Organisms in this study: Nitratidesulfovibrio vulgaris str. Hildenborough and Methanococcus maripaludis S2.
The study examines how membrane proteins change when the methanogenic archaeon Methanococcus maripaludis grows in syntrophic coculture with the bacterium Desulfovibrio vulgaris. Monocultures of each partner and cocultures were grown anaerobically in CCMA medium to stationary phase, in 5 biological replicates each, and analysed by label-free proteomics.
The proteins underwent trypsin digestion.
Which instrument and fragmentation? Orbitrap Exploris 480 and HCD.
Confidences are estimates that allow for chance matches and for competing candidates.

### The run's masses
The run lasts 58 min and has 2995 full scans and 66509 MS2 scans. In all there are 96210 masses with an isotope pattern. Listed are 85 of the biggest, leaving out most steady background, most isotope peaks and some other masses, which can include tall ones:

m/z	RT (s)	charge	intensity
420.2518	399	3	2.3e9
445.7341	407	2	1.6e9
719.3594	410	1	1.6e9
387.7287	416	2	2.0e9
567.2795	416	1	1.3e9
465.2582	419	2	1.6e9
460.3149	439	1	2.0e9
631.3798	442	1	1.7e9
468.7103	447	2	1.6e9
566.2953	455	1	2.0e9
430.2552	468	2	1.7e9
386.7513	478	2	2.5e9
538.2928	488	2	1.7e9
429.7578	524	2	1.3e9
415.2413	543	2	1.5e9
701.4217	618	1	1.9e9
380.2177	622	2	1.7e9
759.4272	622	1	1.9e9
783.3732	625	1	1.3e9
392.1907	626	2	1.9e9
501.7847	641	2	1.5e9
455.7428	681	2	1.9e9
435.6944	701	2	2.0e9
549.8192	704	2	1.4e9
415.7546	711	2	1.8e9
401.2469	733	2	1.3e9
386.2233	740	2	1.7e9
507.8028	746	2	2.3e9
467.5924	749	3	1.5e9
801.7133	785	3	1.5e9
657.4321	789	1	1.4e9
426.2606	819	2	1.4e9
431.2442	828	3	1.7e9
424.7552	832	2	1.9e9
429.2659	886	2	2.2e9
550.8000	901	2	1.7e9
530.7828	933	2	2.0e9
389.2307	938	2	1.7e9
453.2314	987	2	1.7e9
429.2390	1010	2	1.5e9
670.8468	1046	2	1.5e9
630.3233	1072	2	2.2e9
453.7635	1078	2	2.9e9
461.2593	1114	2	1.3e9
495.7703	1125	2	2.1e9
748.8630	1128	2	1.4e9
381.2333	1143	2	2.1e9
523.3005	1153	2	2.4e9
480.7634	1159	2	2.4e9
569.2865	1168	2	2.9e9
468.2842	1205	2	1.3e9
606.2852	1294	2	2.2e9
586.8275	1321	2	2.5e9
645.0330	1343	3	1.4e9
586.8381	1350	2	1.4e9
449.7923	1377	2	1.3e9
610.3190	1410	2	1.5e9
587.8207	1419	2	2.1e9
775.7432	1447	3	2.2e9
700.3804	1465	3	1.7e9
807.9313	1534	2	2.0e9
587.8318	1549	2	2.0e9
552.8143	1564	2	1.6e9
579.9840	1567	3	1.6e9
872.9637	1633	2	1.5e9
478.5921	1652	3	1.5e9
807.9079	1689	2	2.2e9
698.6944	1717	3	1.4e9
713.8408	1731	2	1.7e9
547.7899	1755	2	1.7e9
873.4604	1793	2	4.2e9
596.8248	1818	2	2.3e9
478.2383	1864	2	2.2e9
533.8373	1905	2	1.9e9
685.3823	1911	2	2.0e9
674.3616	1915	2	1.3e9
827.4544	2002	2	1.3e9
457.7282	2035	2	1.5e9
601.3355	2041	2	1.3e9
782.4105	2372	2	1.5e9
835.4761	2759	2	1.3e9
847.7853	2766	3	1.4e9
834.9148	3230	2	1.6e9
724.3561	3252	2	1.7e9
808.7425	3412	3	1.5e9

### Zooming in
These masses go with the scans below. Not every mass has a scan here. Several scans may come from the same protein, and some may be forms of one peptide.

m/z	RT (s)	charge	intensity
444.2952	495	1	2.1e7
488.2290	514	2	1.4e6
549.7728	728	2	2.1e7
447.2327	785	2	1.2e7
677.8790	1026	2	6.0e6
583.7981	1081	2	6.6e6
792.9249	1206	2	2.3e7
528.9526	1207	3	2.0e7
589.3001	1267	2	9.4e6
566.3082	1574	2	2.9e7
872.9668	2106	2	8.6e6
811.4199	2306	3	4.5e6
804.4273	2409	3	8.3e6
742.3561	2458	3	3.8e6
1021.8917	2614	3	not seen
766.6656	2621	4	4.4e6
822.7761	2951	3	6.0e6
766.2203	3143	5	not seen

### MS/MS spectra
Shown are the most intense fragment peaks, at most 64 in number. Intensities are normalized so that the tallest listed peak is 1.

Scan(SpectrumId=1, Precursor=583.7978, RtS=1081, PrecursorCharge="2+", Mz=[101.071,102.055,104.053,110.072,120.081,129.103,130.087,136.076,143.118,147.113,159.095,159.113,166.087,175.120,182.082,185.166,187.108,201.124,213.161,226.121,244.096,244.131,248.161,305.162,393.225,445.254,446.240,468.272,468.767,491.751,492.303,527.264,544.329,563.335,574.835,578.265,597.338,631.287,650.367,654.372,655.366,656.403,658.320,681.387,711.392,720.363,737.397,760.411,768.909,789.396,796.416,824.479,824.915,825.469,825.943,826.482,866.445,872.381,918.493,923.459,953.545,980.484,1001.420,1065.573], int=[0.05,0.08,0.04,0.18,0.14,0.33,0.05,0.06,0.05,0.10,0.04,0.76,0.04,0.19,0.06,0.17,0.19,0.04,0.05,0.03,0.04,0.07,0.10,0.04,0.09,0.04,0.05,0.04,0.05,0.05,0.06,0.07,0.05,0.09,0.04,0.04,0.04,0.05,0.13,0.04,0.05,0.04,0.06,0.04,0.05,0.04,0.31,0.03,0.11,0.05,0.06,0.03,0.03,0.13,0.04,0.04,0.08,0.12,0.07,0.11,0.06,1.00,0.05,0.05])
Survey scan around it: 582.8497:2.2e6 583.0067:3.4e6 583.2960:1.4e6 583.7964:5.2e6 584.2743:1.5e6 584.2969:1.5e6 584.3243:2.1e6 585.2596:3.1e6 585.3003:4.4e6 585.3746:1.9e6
Matched peaks:
102.06: immonium E
120.08: immonium F
159.11: a(2)
175.12: y(1)
187.11: b(2)
226.12: b(3)-18
244.10: internal-GGE
244.13: b(3)
393.23: y(3)
492.30: y(4)
563.34: y(5)
650.37: y(6)
720.36: y(7)-17
737.40: y(7)
866.45: y(8)
923.46: y(9)
980.48: y(10)
Best match: SVGGESSAVFAR (near certain)
From: Phosphoenolpyruvate synthase (Dvul_0567, A0A0H3A7Y2, Nitratidesulfovibrio vulgaris)

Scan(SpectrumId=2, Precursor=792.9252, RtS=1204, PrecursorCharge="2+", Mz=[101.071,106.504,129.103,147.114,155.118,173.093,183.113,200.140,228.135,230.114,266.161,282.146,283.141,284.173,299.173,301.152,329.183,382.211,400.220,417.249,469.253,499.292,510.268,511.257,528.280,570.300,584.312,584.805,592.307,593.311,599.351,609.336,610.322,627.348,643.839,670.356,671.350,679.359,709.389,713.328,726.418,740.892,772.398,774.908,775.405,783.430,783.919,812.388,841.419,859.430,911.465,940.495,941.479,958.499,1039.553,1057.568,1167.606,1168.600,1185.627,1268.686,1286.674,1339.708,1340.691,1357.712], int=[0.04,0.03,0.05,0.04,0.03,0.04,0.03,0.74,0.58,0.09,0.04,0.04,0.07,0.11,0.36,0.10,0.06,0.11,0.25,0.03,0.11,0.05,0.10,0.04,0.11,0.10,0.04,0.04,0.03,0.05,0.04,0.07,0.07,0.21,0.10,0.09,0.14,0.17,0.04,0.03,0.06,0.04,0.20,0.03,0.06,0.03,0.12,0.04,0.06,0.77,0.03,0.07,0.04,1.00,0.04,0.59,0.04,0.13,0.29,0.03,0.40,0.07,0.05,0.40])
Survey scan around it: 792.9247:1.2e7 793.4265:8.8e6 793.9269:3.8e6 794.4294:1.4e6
Matched peaks:
101.07: immonium Q
129.10: y(1)-18
147.11: y(1)
173.09: internal-AT
200.14: a(2)
228.14: b(2)
230.11: internal-TQ
266.16: y(2)-18
282.15: b(3)-17
283.14: internal-ATQ-18
284.17: y(2)
299.17: b(3)
301.15: internal-ATQ
329.18: internal-TQV
382.21: b(4)-18
400.22: b(4)
469.25: y(4)
510.27: b(5)-18
511.26: b(5)-17
528.28: b(5)
570.30: y(5)
584.31: y(11)-18^2
584.81: y(11)-17^2
593.31: y(11)^2
599.35: a(6)
609.34: b(6)-18
610.32: b(6)-17
627.35: b(6)
643.84: y(12)^2
670.36: y(13)-18^2
671.35: y(6)
679.36: y(13)^2
709.39: b(7)-17
726.42: b(7)
772.40: y(7)
783.92: precursor-18^2
841.42: y(8)-18
859.43: y(8)
940.50: y(9)-18
941.48: y(9)-17
958.50: y(9)
1039.55: y(10)-18
1057.57: y(10)
1167.61: y(11)-18
1168.60: y(11)-17
1185.63: y(11)
1286.67: y(12)
1339.71: y(13)-18
1340.69: y(13)-17
1357.71: y(13)
Best match: NIATQVVSTTTGQHK (near certain)
From: DJ-1/PfpI domain-containing protein (MMP0559, Q6LZR5, Methanococcus maripaludis)

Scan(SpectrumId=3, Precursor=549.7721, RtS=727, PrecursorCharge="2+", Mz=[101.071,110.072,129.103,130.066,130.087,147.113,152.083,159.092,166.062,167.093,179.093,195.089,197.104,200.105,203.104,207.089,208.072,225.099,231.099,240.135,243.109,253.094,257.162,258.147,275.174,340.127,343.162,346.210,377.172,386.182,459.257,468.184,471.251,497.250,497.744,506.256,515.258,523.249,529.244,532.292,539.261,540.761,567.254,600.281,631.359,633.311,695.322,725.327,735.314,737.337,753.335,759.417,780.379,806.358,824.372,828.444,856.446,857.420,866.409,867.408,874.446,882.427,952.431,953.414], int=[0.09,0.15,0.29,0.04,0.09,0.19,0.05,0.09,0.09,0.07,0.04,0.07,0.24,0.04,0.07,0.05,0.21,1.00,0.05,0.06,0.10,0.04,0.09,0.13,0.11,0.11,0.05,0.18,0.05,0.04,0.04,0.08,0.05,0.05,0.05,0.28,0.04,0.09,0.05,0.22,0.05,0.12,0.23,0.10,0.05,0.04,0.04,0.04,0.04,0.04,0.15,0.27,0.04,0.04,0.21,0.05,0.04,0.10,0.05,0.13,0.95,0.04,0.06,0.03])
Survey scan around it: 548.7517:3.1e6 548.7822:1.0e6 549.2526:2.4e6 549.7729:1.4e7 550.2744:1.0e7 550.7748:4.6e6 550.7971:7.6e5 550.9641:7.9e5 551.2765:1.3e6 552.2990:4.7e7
Matched peaks: -
Best match: unknown

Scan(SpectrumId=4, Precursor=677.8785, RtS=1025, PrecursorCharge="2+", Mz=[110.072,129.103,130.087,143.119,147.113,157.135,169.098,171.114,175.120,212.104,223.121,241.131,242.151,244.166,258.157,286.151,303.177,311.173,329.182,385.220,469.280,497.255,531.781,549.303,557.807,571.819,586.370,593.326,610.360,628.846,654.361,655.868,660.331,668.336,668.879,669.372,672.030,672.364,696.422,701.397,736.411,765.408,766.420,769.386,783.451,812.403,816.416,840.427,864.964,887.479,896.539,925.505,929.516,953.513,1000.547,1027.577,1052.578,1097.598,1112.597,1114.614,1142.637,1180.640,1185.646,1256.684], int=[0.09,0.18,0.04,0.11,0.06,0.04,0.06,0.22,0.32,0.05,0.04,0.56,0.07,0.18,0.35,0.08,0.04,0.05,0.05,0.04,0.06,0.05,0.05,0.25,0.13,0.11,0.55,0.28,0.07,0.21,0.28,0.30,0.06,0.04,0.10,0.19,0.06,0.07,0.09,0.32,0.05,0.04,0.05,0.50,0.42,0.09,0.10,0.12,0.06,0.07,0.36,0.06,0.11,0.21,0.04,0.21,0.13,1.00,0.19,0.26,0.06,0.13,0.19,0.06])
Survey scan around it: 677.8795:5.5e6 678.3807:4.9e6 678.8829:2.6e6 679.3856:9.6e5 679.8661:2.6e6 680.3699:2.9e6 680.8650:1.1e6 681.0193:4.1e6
Matched peaks:
169.10: internal-PA
175.12: y(1)
241.13: b(2)-17
258.16: b(2)
286.15: y(2)-17
303.18: y(2)
385.22: y(3)-17
549.30: y(10)^2
586.37: y(5)
654.36: b(6)
668.88: precursor-18^2
701.40: y(6)
769.39: b(7)
840.43: b(8)
929.52: y(8)
953.51: b(9)
1000.55: y(9)
1052.58: b(10)
1097.60: y(10)
1180.64: b(11)
Best match: TRPAIDDAIVQR (near certain)
From: Phosphoenolpyruvate synthase (Dvul_0567, A0A0H3A7Y2, Nitratidesulfovibrio vulgaris)

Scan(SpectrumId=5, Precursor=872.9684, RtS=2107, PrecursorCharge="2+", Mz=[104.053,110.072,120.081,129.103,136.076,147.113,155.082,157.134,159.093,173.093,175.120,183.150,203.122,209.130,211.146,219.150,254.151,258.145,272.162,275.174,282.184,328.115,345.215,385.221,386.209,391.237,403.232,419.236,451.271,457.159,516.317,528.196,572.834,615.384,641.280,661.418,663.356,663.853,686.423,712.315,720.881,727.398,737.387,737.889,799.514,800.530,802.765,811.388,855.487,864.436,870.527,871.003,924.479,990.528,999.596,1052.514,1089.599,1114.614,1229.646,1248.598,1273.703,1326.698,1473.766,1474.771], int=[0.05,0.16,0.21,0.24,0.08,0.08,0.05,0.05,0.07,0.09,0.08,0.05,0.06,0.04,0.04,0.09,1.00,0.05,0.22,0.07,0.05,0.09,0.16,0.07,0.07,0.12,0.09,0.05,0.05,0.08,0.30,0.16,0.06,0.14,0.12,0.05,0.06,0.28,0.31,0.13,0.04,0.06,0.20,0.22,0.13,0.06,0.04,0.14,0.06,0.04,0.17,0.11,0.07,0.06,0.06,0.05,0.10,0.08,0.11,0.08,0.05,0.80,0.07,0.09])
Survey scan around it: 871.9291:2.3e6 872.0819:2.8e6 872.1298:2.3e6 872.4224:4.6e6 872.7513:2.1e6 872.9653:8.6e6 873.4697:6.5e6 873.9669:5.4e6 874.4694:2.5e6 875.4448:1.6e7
Matched peaks:
120.08: immonium F
129.10: y(1)-18
147.11: y(1)
155.08: b(2)-18
173.09: b(2)
254.15: b(3)-18
258.15: y(2)-17
272.16: b(3)
275.17: y(2)
328.12: internal-PDD
385.22: y(3)-18
386.21: y(3)-17
403.23: y(3)
457.16: internal-PDDE
516.32: y(4)
528.20: internal-PDDEA
615.38: y(5)
641.28: internal-PDDEAI
663.85: y(12)^2
686.42: y(6)
737.39: y(13)^2
737.89: y(13)^2 iso1
799.51: y(7)
999.60: y(9)
1114.61: y(10)
1229.65: y(11)
1326.70: y(12)
1473.77: y(13)
1474.77: y(13) iso1
Best match: ATVFPDDEAIAVLQQK (near certain)
From: DJ-1/PfpI domain-containing protein (MMP0559, Q6LZR5, Methanococcus maripaludis)

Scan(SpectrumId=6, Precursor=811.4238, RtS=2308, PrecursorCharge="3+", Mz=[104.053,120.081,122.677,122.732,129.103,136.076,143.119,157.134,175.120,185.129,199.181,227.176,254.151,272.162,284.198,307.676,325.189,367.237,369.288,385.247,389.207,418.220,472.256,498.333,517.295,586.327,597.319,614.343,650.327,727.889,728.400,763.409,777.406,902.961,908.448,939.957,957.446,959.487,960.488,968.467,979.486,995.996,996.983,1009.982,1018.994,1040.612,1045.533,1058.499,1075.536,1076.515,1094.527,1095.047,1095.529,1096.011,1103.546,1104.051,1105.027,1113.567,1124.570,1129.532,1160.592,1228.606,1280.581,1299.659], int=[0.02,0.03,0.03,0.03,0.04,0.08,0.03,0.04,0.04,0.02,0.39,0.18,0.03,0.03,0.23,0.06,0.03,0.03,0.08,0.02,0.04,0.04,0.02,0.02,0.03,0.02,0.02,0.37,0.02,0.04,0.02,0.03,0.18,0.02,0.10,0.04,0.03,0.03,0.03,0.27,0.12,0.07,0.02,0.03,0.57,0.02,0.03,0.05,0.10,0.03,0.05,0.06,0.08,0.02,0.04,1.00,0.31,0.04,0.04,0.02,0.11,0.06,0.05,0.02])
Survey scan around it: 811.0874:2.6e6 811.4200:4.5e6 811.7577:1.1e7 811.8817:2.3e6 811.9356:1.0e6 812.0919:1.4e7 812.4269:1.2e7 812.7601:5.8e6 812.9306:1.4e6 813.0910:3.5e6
Matched peaks:
136.08: immonium Y
157.13: a(2)
175.12: y(1)
185.13: b(2)
254.15: b(3)-18
272.16: b(3)
325.19: b(4)-18
418.22: y(7)^2
472.26: y(4)
1228.61: y(11)
Best match: ALSAVADLEGLYHQGAYSLPEAR isolated at M+1 (long shot)
From: Phosphoenolpyruvate synthase (Dvul_0567, A0A0H3A7Y2, Nitratidesulfovibrio vulgaris), if the peptide is right

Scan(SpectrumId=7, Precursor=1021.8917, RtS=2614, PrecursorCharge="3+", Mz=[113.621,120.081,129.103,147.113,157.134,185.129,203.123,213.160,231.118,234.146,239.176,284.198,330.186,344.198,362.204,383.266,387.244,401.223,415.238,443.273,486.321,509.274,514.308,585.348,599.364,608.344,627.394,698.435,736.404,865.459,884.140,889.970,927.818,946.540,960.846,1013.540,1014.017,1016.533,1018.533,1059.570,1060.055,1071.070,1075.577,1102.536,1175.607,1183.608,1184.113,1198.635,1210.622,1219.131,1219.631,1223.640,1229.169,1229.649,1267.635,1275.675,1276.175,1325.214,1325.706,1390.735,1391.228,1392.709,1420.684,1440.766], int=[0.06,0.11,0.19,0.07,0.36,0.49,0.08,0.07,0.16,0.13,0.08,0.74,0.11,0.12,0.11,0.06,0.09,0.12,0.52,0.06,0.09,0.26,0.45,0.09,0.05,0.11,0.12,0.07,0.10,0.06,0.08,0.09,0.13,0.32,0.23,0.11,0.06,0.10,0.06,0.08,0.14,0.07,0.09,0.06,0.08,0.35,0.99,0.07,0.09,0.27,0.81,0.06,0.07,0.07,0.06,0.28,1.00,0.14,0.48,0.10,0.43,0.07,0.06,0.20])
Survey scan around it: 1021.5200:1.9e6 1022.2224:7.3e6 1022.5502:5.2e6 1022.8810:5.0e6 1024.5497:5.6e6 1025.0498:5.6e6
Matched peaks:
120.08: immonium F
129.10: y(1)-18
147.11: y(1)
157.13: a(2)
185.13: b(2)
203.12: internal-VM-28
213.16: internal-IV
231.12: internal-VM
234.15: y(2)
284.20: b(3)
330.19: internal-VMV
344.20: y(3)-18
362.20: y(3)
387.24: a(4)
415.24: b(4)
443.27: internal-IVMV
509.27: y(4)
514.31: b(5)
608.34: y(5)
627.39: b(6)
698.44: b(7)
736.40: y(6)
946.54: y(8)
1059.57: b(18)^2
1075.58: y(9)
1183.61: y(19)^2
1210.62: y(20)-17^2
1219.13: y(20)^2
1275.68: y(21)^2
1325.21: y(22)^2
1390.74: y(23)^2
Best match: AIVMVIAPEKFRDEELFEPLQVFQSK (near certain)
From: DJ-1/PfpI domain-containing protein (MMP0559, Q6LZR5, Methanococcus maripaludis)

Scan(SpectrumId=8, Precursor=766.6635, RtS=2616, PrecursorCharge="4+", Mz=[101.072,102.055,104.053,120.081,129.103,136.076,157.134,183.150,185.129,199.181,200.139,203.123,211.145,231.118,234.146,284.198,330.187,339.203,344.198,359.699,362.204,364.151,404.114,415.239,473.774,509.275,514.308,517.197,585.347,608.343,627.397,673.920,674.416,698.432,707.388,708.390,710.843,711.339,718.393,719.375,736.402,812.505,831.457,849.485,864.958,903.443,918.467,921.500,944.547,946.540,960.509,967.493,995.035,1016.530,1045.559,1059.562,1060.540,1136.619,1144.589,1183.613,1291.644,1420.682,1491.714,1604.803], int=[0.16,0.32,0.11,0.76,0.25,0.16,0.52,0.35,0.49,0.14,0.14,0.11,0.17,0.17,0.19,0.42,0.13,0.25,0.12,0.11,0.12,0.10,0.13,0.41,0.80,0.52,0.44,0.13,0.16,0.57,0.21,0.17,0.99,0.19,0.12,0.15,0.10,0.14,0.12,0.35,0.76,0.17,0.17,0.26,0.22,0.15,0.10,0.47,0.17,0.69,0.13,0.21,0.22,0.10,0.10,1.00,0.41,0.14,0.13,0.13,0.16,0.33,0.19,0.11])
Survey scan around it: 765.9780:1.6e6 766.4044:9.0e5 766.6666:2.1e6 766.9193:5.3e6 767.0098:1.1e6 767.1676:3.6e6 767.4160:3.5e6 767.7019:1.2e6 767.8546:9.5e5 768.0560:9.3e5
The same neutral mass as scan 7, at another charge and at about the same time. The peaks in common include scan 7's b(18)^2, y(2), y(3), y(4), y(5), y(6), y(8) and y(19)^2.
Matched peaks:
101.07: immonium Q
102.06: immonium E
104.05: immonium M
120.08: immonium F
129.10: y(1)-18
157.13: a(2)
183.15: internal-PL-28
185.13: b(2)
203.12: internal-VM-28
211.15: internal-PL
231.12: internal-VM
234.15: y(2)
284.20: b(3)
330.19: internal-VMV
339.20: internal-PLQ
344.20: y(3)-18
359.70: y(6)-18^2
362.20: y(3)
415.24: b(4)
473.77: y(8)^2
509.28: y(4)
514.31: b(5)
608.34: y(5)
627.40: b(6)
698.43: b(7)
718.39: y(6)-18
719.38: y(6)-17
736.40: y(6)
849.49: y(7)
864.96: b(15)^2
921.50: b(16)^2
946.54: y(8)
960.51: y(24)^3
995.04: b(17)^2
1059.56: b(18)^2
1183.61: y(19)^2
Best match: AIVMVIAPEKFRDEELFEPLQVFQSK (near certain)
From: DJ-1/PfpI domain-containing protein (MMP0559, Q6LZR5, Methanococcus maripaludis)

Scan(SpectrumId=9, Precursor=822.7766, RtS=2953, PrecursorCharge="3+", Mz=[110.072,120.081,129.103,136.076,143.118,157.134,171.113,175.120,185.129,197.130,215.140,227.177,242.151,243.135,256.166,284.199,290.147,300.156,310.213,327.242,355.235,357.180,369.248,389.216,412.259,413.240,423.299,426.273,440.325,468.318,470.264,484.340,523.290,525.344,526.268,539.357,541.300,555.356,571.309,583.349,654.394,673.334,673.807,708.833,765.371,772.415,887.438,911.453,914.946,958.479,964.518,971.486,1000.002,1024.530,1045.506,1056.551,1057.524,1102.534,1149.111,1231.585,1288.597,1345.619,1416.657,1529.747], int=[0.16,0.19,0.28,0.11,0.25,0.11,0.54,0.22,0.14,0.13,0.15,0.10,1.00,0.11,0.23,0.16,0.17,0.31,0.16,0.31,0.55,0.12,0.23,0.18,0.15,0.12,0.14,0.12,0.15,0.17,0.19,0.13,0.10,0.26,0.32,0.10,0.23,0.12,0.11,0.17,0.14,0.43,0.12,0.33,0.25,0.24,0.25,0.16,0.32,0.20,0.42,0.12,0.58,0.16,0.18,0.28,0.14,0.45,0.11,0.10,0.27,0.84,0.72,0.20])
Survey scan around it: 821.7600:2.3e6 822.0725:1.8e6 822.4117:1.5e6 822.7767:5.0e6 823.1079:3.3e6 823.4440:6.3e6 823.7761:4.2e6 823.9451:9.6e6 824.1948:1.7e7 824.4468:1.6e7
Matched peaks:
110.07: immonium H
120.08: immonium F
143.12: a(2)
157.13: internal-AL-28
171.11: b(2)
175.12: y(1)
185.13: internal-AL
215.14: internal-EL-28
227.18: internal-LL
242.15: b(3)
243.14: internal-EL
256.17: internal-AAL
284.20: internal-LLG
290.15: y(2)
300.16: internal-LGE
327.24: a(4)
355.24: b(4)
357.18: internal-GLGE
369.25: internal-AALL
389.22: y(3)
413.24: internal-LGEL
440.33: a(5)
468.32: b(5)
525.34: b(6)
526.27: y(4)
673.33: y(5)
708.83: y(14)^2
765.37: y(15)^2
772.42: y(6)
887.44: y(7)
914.95: y(18)^2
958.48: y(8)
971.49: y(19)^2
1000.00: y(20)^2
1045.51: y(9)
1056.55: y(21)^2
1102.53: y(10)
1231.59: y(11)
1288.60: y(12)
1345.62: y(13)
1416.66: y(14)
1529.75: y(15)
Best match: VAALLGLGELLAGGEGSADVFHVDR (near certain)
From: Phosphoenolpyruvate synthase (Dvul_0567, A0A0H3A7Y2, Nitratidesulfovibrio vulgaris)

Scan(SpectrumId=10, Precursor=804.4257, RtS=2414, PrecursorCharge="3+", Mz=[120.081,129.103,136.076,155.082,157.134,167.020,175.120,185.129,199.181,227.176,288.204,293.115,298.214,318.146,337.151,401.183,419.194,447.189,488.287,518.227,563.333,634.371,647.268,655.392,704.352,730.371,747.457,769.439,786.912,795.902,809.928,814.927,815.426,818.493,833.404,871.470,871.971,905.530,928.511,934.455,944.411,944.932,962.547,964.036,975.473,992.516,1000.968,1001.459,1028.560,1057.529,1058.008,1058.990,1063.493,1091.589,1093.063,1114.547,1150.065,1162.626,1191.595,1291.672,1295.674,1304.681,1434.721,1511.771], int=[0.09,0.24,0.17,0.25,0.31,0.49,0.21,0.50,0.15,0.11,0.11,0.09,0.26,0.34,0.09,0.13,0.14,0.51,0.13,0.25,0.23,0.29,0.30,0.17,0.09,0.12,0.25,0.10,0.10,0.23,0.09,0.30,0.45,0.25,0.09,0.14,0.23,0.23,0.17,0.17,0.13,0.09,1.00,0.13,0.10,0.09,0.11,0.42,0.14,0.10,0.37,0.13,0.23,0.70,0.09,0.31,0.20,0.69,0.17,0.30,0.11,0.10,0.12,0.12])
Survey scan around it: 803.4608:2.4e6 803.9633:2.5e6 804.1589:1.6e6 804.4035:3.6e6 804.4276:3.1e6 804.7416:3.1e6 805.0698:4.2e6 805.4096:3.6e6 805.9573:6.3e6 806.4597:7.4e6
Matched peaks: -
Best match: unassigned

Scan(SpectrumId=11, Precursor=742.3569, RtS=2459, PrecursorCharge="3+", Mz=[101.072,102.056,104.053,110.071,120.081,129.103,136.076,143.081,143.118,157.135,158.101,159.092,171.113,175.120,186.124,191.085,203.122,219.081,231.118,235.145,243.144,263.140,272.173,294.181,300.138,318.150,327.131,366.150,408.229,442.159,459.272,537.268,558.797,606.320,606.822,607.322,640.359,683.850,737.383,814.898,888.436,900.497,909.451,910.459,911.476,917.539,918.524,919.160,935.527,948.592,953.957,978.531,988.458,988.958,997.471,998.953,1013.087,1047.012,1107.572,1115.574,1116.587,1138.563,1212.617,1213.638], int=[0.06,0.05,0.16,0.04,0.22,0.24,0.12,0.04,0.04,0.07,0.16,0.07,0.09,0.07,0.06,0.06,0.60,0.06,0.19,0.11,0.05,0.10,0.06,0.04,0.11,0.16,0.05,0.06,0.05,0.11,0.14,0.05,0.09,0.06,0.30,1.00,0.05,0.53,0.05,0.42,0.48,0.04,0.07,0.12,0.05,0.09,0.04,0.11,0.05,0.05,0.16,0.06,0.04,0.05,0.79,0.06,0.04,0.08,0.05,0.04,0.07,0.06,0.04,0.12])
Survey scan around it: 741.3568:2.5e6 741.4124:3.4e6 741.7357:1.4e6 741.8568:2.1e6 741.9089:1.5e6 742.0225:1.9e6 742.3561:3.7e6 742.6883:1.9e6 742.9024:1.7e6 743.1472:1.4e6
Matched peaks:
104.05: immonium M
120.08: immonium F
136.08: immonium Y
143.12: internal-LG-28
171.11: internal-LG
175.12: y(1)
191.09: internal-SM-28
203.12: a(2)
219.08: internal-SM
231.12: b(2)
272.17: y(2)
300.14: b(3)-18
318.15: b(3)
366.15: internal-SMF
459.27: y(8)^2
640.36: y(6)-17
683.85: y(12)^2
814.90: y(14)^2
888.44: y(15)^2
917.54: y(8)
953.96: y(16)^2
988.46: y(17)-18^2
988.96: y(17)-17^2
997.47: y(17)^2
1047.01: y(18)^2
Best match: MVSMFFDGNYDFLGTARPR isolated at M+1 (near certain)
From: Phosphoenolpyruvate synthase (Dvul_0567, A0A0H3A7Y2, Nitratidesulfovibrio vulgaris)

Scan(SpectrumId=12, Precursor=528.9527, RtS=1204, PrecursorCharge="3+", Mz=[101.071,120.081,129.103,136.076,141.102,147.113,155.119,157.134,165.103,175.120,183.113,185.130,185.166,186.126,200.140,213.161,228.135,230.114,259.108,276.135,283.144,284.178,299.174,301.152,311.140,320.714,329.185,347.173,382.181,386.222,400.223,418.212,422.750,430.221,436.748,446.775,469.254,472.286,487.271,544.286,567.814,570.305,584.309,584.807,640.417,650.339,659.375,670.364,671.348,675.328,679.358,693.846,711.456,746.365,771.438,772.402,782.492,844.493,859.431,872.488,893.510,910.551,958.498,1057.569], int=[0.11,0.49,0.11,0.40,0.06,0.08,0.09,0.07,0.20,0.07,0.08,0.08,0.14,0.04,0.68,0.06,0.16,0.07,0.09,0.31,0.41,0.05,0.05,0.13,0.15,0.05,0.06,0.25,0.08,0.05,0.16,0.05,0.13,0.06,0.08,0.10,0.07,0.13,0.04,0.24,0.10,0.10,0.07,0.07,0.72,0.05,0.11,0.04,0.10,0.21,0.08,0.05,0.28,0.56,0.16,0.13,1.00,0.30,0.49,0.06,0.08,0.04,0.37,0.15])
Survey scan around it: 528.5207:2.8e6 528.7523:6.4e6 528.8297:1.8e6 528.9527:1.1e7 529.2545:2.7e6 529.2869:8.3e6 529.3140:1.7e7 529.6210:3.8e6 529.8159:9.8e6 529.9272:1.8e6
The same neutral mass as scan 2, at another charge and at about the same time. Shared peaks include that scan's y(4), y(5), y(6), y(7), y(8), y(9), y(10) and y(13)^2.
Matched peaks:
101.07: immonium Q
129.10: y(1)-18
147.11: y(1)
200.14: a(2)
228.14: b(2)
283.14: internal-ATQ-18
299.17: b(3)
301.15: internal-ATQ
329.19: internal-TQV
400.22: b(4)
430.22: y(8)^2
469.25: y(4)
570.31: y(5)
584.31: y(11)-18^2
584.81: y(11)-17^2
670.36: y(13)-18^2
671.35: y(6)
679.36: y(13)^2
772.40: y(7)
859.43: y(8)
958.50: y(9)
1057.57: y(10)
Best match: NIATQVVSTTTGQHK (near certain)
From: DJ-1/PfpI domain-containing protein (MMP0559, Q6LZR5, Methanococcus maripaludis)
Likely also present: YFAMGSGPAR [z=2] - y(1) 175.12, b(2) 311.14, b(3) 382.18, y(6) 544.29, y(7) 675.33, y(8) 746.37

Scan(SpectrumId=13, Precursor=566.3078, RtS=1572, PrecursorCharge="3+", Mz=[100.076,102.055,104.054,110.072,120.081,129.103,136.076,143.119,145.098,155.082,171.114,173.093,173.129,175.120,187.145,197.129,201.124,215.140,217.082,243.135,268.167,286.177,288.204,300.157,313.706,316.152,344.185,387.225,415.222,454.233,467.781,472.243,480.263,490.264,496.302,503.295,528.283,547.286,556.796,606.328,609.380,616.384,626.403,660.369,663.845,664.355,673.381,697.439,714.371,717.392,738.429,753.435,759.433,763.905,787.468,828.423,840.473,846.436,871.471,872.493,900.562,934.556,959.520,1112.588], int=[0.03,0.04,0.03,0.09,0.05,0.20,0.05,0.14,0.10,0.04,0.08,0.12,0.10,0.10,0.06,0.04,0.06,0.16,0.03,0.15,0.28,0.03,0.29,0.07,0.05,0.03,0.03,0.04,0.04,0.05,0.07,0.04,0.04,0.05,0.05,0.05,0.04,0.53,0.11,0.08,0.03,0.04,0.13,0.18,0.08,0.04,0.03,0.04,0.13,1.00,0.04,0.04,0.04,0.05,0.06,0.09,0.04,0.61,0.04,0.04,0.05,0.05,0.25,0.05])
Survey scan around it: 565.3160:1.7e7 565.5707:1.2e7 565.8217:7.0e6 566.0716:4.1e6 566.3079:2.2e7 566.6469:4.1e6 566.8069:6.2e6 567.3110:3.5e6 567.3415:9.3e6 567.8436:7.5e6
Matched peaks:
110.07: immonium H
143.12: a(2)
171.11: b(2)
175.12: y(1)
503.30: y(5)
528.28: y(11)^2
556.80: y(12)^2
606.33: y(13)^2
616.38: y(6)
663.85: y(14)^2
714.37: y(15)^2
753.44: y(7)
763.91: y(16)^2
840.47: y(8)
1112.59: y(12)
Best match: GIVTDVGSGASHLASVAR (near certain)
From: Phosphoenolpyruvate synthase (Dvul_0567, A0A0H3A7Y2, Nitratidesulfovibrio vulgaris)
Likely also present: ATLEGLGSDLR [z=2] - b(2) 173.09, b(3) 286.18, y(2) 288.20, b(4) 415.22, b(5) 472.24, y(4) 490.26, y(5) 547.29, y(6) 660.37, y(7) 717.39, y(8) 846.44, y(9) 959.52

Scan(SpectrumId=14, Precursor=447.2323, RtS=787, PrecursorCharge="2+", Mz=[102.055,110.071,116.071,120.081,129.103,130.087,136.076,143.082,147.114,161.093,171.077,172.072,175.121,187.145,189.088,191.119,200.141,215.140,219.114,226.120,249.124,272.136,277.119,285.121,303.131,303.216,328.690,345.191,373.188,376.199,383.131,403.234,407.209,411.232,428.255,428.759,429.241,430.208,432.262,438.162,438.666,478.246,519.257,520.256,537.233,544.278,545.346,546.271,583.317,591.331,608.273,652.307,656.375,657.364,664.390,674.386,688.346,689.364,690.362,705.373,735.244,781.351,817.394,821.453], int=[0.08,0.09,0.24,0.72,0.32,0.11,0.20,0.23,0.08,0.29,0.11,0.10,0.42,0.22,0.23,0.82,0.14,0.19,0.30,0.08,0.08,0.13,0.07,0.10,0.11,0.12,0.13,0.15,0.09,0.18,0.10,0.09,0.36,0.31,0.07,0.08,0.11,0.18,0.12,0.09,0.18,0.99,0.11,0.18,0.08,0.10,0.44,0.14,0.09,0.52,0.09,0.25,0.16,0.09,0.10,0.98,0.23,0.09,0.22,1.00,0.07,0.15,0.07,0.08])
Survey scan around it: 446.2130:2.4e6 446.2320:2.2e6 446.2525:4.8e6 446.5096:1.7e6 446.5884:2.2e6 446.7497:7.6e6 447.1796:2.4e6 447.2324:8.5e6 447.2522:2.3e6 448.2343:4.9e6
Matched peaks:
161.09: a(2)
171.08: b(2)-18
175.12: y(1)
189.09: b(2)
285.12: b(3)-18
303.13: b(3)
407.21: y(3)
478.25: y(4)
591.33: y(5)
688.35: y(6)-17
705.37: y(6)
Best match: STNLATMR (near certain)
From: Phosphoenolpyruvate synthase (Dvul_0567, A0A0H3A7Y2, Nitratidesulfovibrio vulgaris)
Likely also present: AFELERK [z=2] - y(1) 147.11, b(2) 219.11, y(2) 303.22, y(3) 432.26, y(4) 545.35, y(5) 674.39, y(6) 821.45

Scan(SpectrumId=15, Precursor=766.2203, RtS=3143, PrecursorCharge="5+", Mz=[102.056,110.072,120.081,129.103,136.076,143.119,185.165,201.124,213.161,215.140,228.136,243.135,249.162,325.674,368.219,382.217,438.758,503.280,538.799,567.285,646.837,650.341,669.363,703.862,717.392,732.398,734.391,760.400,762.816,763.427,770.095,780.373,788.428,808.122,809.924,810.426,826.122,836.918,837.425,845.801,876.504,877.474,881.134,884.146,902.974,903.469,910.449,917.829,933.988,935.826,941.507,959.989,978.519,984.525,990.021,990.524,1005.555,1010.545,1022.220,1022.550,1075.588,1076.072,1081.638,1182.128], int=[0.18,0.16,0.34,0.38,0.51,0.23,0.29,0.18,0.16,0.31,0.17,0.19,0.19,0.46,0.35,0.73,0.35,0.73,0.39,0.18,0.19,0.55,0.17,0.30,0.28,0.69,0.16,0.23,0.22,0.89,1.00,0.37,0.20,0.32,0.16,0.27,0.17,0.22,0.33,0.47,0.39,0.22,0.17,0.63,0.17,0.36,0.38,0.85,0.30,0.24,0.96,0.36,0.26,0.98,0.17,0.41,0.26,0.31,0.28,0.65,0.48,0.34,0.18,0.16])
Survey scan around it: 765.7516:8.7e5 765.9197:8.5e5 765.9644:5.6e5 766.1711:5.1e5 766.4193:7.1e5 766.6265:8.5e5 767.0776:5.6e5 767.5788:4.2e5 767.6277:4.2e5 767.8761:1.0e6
Matched peaks:
102.06: immonium E
110.07: immonium H
136.08: immonium Y
185.17: internal-VL-28
213.16: internal-VL
215.14: internal-LT
228.14: internal-LN
243.14: internal-EL
325.67: b(5)^2
382.22: b(6)^2
438.76: b(7)^2
503.28: b(8)^2
538.80: b(9)^2
646.84: b(11)^2
650.34: b(5)
703.86: b(12)^2
732.40: y(20)^3
760.40: b(13)^2
762.82: precursor-17^5
763.43: b(6)
770.10: y(21)^3
845.80: y(23)^3
876.50: b(7)
884.15: y(24)^3
902.97: b(16)^2
917.83: y(25)^3
941.51: y(26)^3
978.52: b(26)^3
984.53: y(27)^3
1005.56: b(8)
1022.22: y(28)^3
1022.55: y(28)^3 iso1
Best match: RHLNELLEATDNLLGDLDRLTGGRYPALHDVLAR (very likely)
From: Phosphoenolpyruvate synthase (Dvul_0567, A0A0H3A7Y2, Nitratidesulfovibrio vulgaris)

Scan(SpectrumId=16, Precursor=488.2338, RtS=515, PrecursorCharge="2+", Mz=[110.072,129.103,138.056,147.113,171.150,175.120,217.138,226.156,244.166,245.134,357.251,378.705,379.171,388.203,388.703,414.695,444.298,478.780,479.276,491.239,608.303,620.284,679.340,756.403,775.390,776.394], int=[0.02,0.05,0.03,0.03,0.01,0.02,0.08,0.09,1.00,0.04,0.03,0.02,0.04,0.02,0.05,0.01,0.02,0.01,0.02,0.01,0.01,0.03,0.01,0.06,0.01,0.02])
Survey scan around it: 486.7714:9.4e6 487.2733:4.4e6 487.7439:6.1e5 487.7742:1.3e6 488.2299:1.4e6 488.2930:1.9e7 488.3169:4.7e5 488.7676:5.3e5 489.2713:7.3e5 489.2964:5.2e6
Matched peaks:
110.07: immonium H
175.12: y(1)
379.17: y(6)^2
414.70: y(7)^2
491.24: y(4)
620.28: y(5)
Best match: FAHENAMR (very likely)
From: Phosphoenolpyruvate synthase (Dvul_0567, A0A0H3A7Y2, Nitratidesulfovibrio vulgaris)

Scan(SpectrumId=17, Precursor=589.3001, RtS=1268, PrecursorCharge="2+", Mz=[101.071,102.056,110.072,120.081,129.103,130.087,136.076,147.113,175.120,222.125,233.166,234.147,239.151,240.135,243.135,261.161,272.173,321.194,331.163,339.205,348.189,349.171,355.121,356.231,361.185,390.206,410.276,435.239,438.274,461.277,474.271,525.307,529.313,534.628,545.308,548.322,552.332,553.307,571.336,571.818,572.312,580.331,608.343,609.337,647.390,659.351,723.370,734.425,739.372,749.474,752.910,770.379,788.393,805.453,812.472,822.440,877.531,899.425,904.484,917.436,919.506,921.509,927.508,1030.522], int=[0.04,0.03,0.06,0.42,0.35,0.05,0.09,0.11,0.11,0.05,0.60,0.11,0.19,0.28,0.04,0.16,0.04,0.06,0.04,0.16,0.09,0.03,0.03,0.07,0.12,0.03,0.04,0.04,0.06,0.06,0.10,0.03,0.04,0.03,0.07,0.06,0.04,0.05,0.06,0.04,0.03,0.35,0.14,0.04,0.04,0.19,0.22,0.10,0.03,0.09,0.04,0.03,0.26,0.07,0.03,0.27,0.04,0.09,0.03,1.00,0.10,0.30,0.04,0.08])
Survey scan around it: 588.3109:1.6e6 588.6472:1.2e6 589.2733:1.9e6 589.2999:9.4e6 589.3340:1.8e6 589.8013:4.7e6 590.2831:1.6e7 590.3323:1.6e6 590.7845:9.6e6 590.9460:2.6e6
Matched peaks:
102.06: immonium E
120.08: immonium F
175.12: y(1)
233.17: a(2)
243.14: internal-IE
261.16: b(2)
361.19: y(3)
390.21: b(3)
474.27: y(4)
545.31: y(5)
659.35: y(6)
770.38: y(7)-18
788.39: y(7)
899.43: y(8)-18
917.44: y(8)
1030.52: y(9)
Best match: FIEENALGER (near certain)
From: Phosphoenolpyruvate synthase (Dvul_0567, A0A0H3A7Y2, Nitratidesulfovibrio vulgaris)
Likely also present: QKVVDFLNSK [z=2] - y(1) 147.11, y(2) 234.15, y(3) 348.19, b(3) 356.23, y(4) 461.28, y(5) 608.34, y(6) 723.37, y(7) 822.44, y(8) 921.51

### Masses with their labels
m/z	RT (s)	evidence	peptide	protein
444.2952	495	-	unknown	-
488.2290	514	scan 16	FAHENAMR	Phosphoenolpyruvate synthase (A0A0H3A7Y2)
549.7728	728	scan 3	unknown	-
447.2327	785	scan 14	STNLATMR	Phosphoenolpyruvate synthase (A0A0H3A7Y2)
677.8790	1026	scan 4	TRPAIDDAIVQR	Phosphoenolpyruvate synthase (A0A0H3A7Y2)
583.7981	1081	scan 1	SVGGESSAVFAR	Phosphoenolpyruvate synthase (A0A0H3A7Y2)
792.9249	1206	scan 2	NIATQVVSTTTGQHK	DJ-1/PfpI domain-containing protein (Q6LZR5)
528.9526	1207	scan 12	NIATQVVSTTTGQHK	DJ-1/PfpI domain-containing protein (Q6LZR5)
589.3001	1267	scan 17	FIEENALGER	Phosphoenolpyruvate synthase (A0A0H3A7Y2)
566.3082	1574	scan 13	GIVTDVGSGASHLASVAR	Phosphoenolpyruvate synthase (A0A0H3A7Y2)
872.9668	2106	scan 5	ATVFPDDEAIAVLQQK	DJ-1/PfpI domain-containing protein (Q6LZR5)
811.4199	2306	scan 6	ALSAVADLEGLYHQGAYSLPEAR isolated at M+1 (only a guess)	Phosphoenolpyruvate synthase (A0A0H3A7Y2), if the peptide is right
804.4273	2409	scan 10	unknown	-
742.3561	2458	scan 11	MVSMFFDGNYDFLGTARPR isolated at M+1	Phosphoenolpyruvate synthase (A0A0H3A7Y2)
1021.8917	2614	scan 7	AIVMVIAPEKFRDEELFEPLQVFQSK	DJ-1/PfpI domain-containing protein (Q6LZR5)
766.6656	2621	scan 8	AIVMVIAPEKFRDEELFEPLQVFQSK	DJ-1/PfpI domain-containing protein (Q6LZR5)
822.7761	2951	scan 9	VAALLGLGELLAGGEGSADVFHVDR	Phosphoenolpyruvate synthase (A0A0H3A7Y2)
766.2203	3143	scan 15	RHLNELLEATDNLLGDLDRLTGGRYPALHDVLAR	Phosphoenolpyruvate synthase (A0A0H3A7Y2)

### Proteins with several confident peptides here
- Scans 1, 4, 9, 11, 13, 14, 15, 16 and 17: 9 peptides of Phosphoenolpyruvate synthase (Dvul_0567, A0A0H3A7Y2, Nitratidesulfovibrio vulgaris). These scans cover residues 64-97, 136-143, 164-173, 328-352, 388-399, 506-523, 617-624, 839-857 and 890-901 of its 1062 residues. Scan 6 may belong here too.
- Scans 2, 5, 7, 8 and 12: 3 peptides of DJ-1/PfpI domain-containing protein (MMP0559, Q6LZR5, Methanococcus maripaludis). These scans cover residues 3-43 and 120-135 of its 172 residues.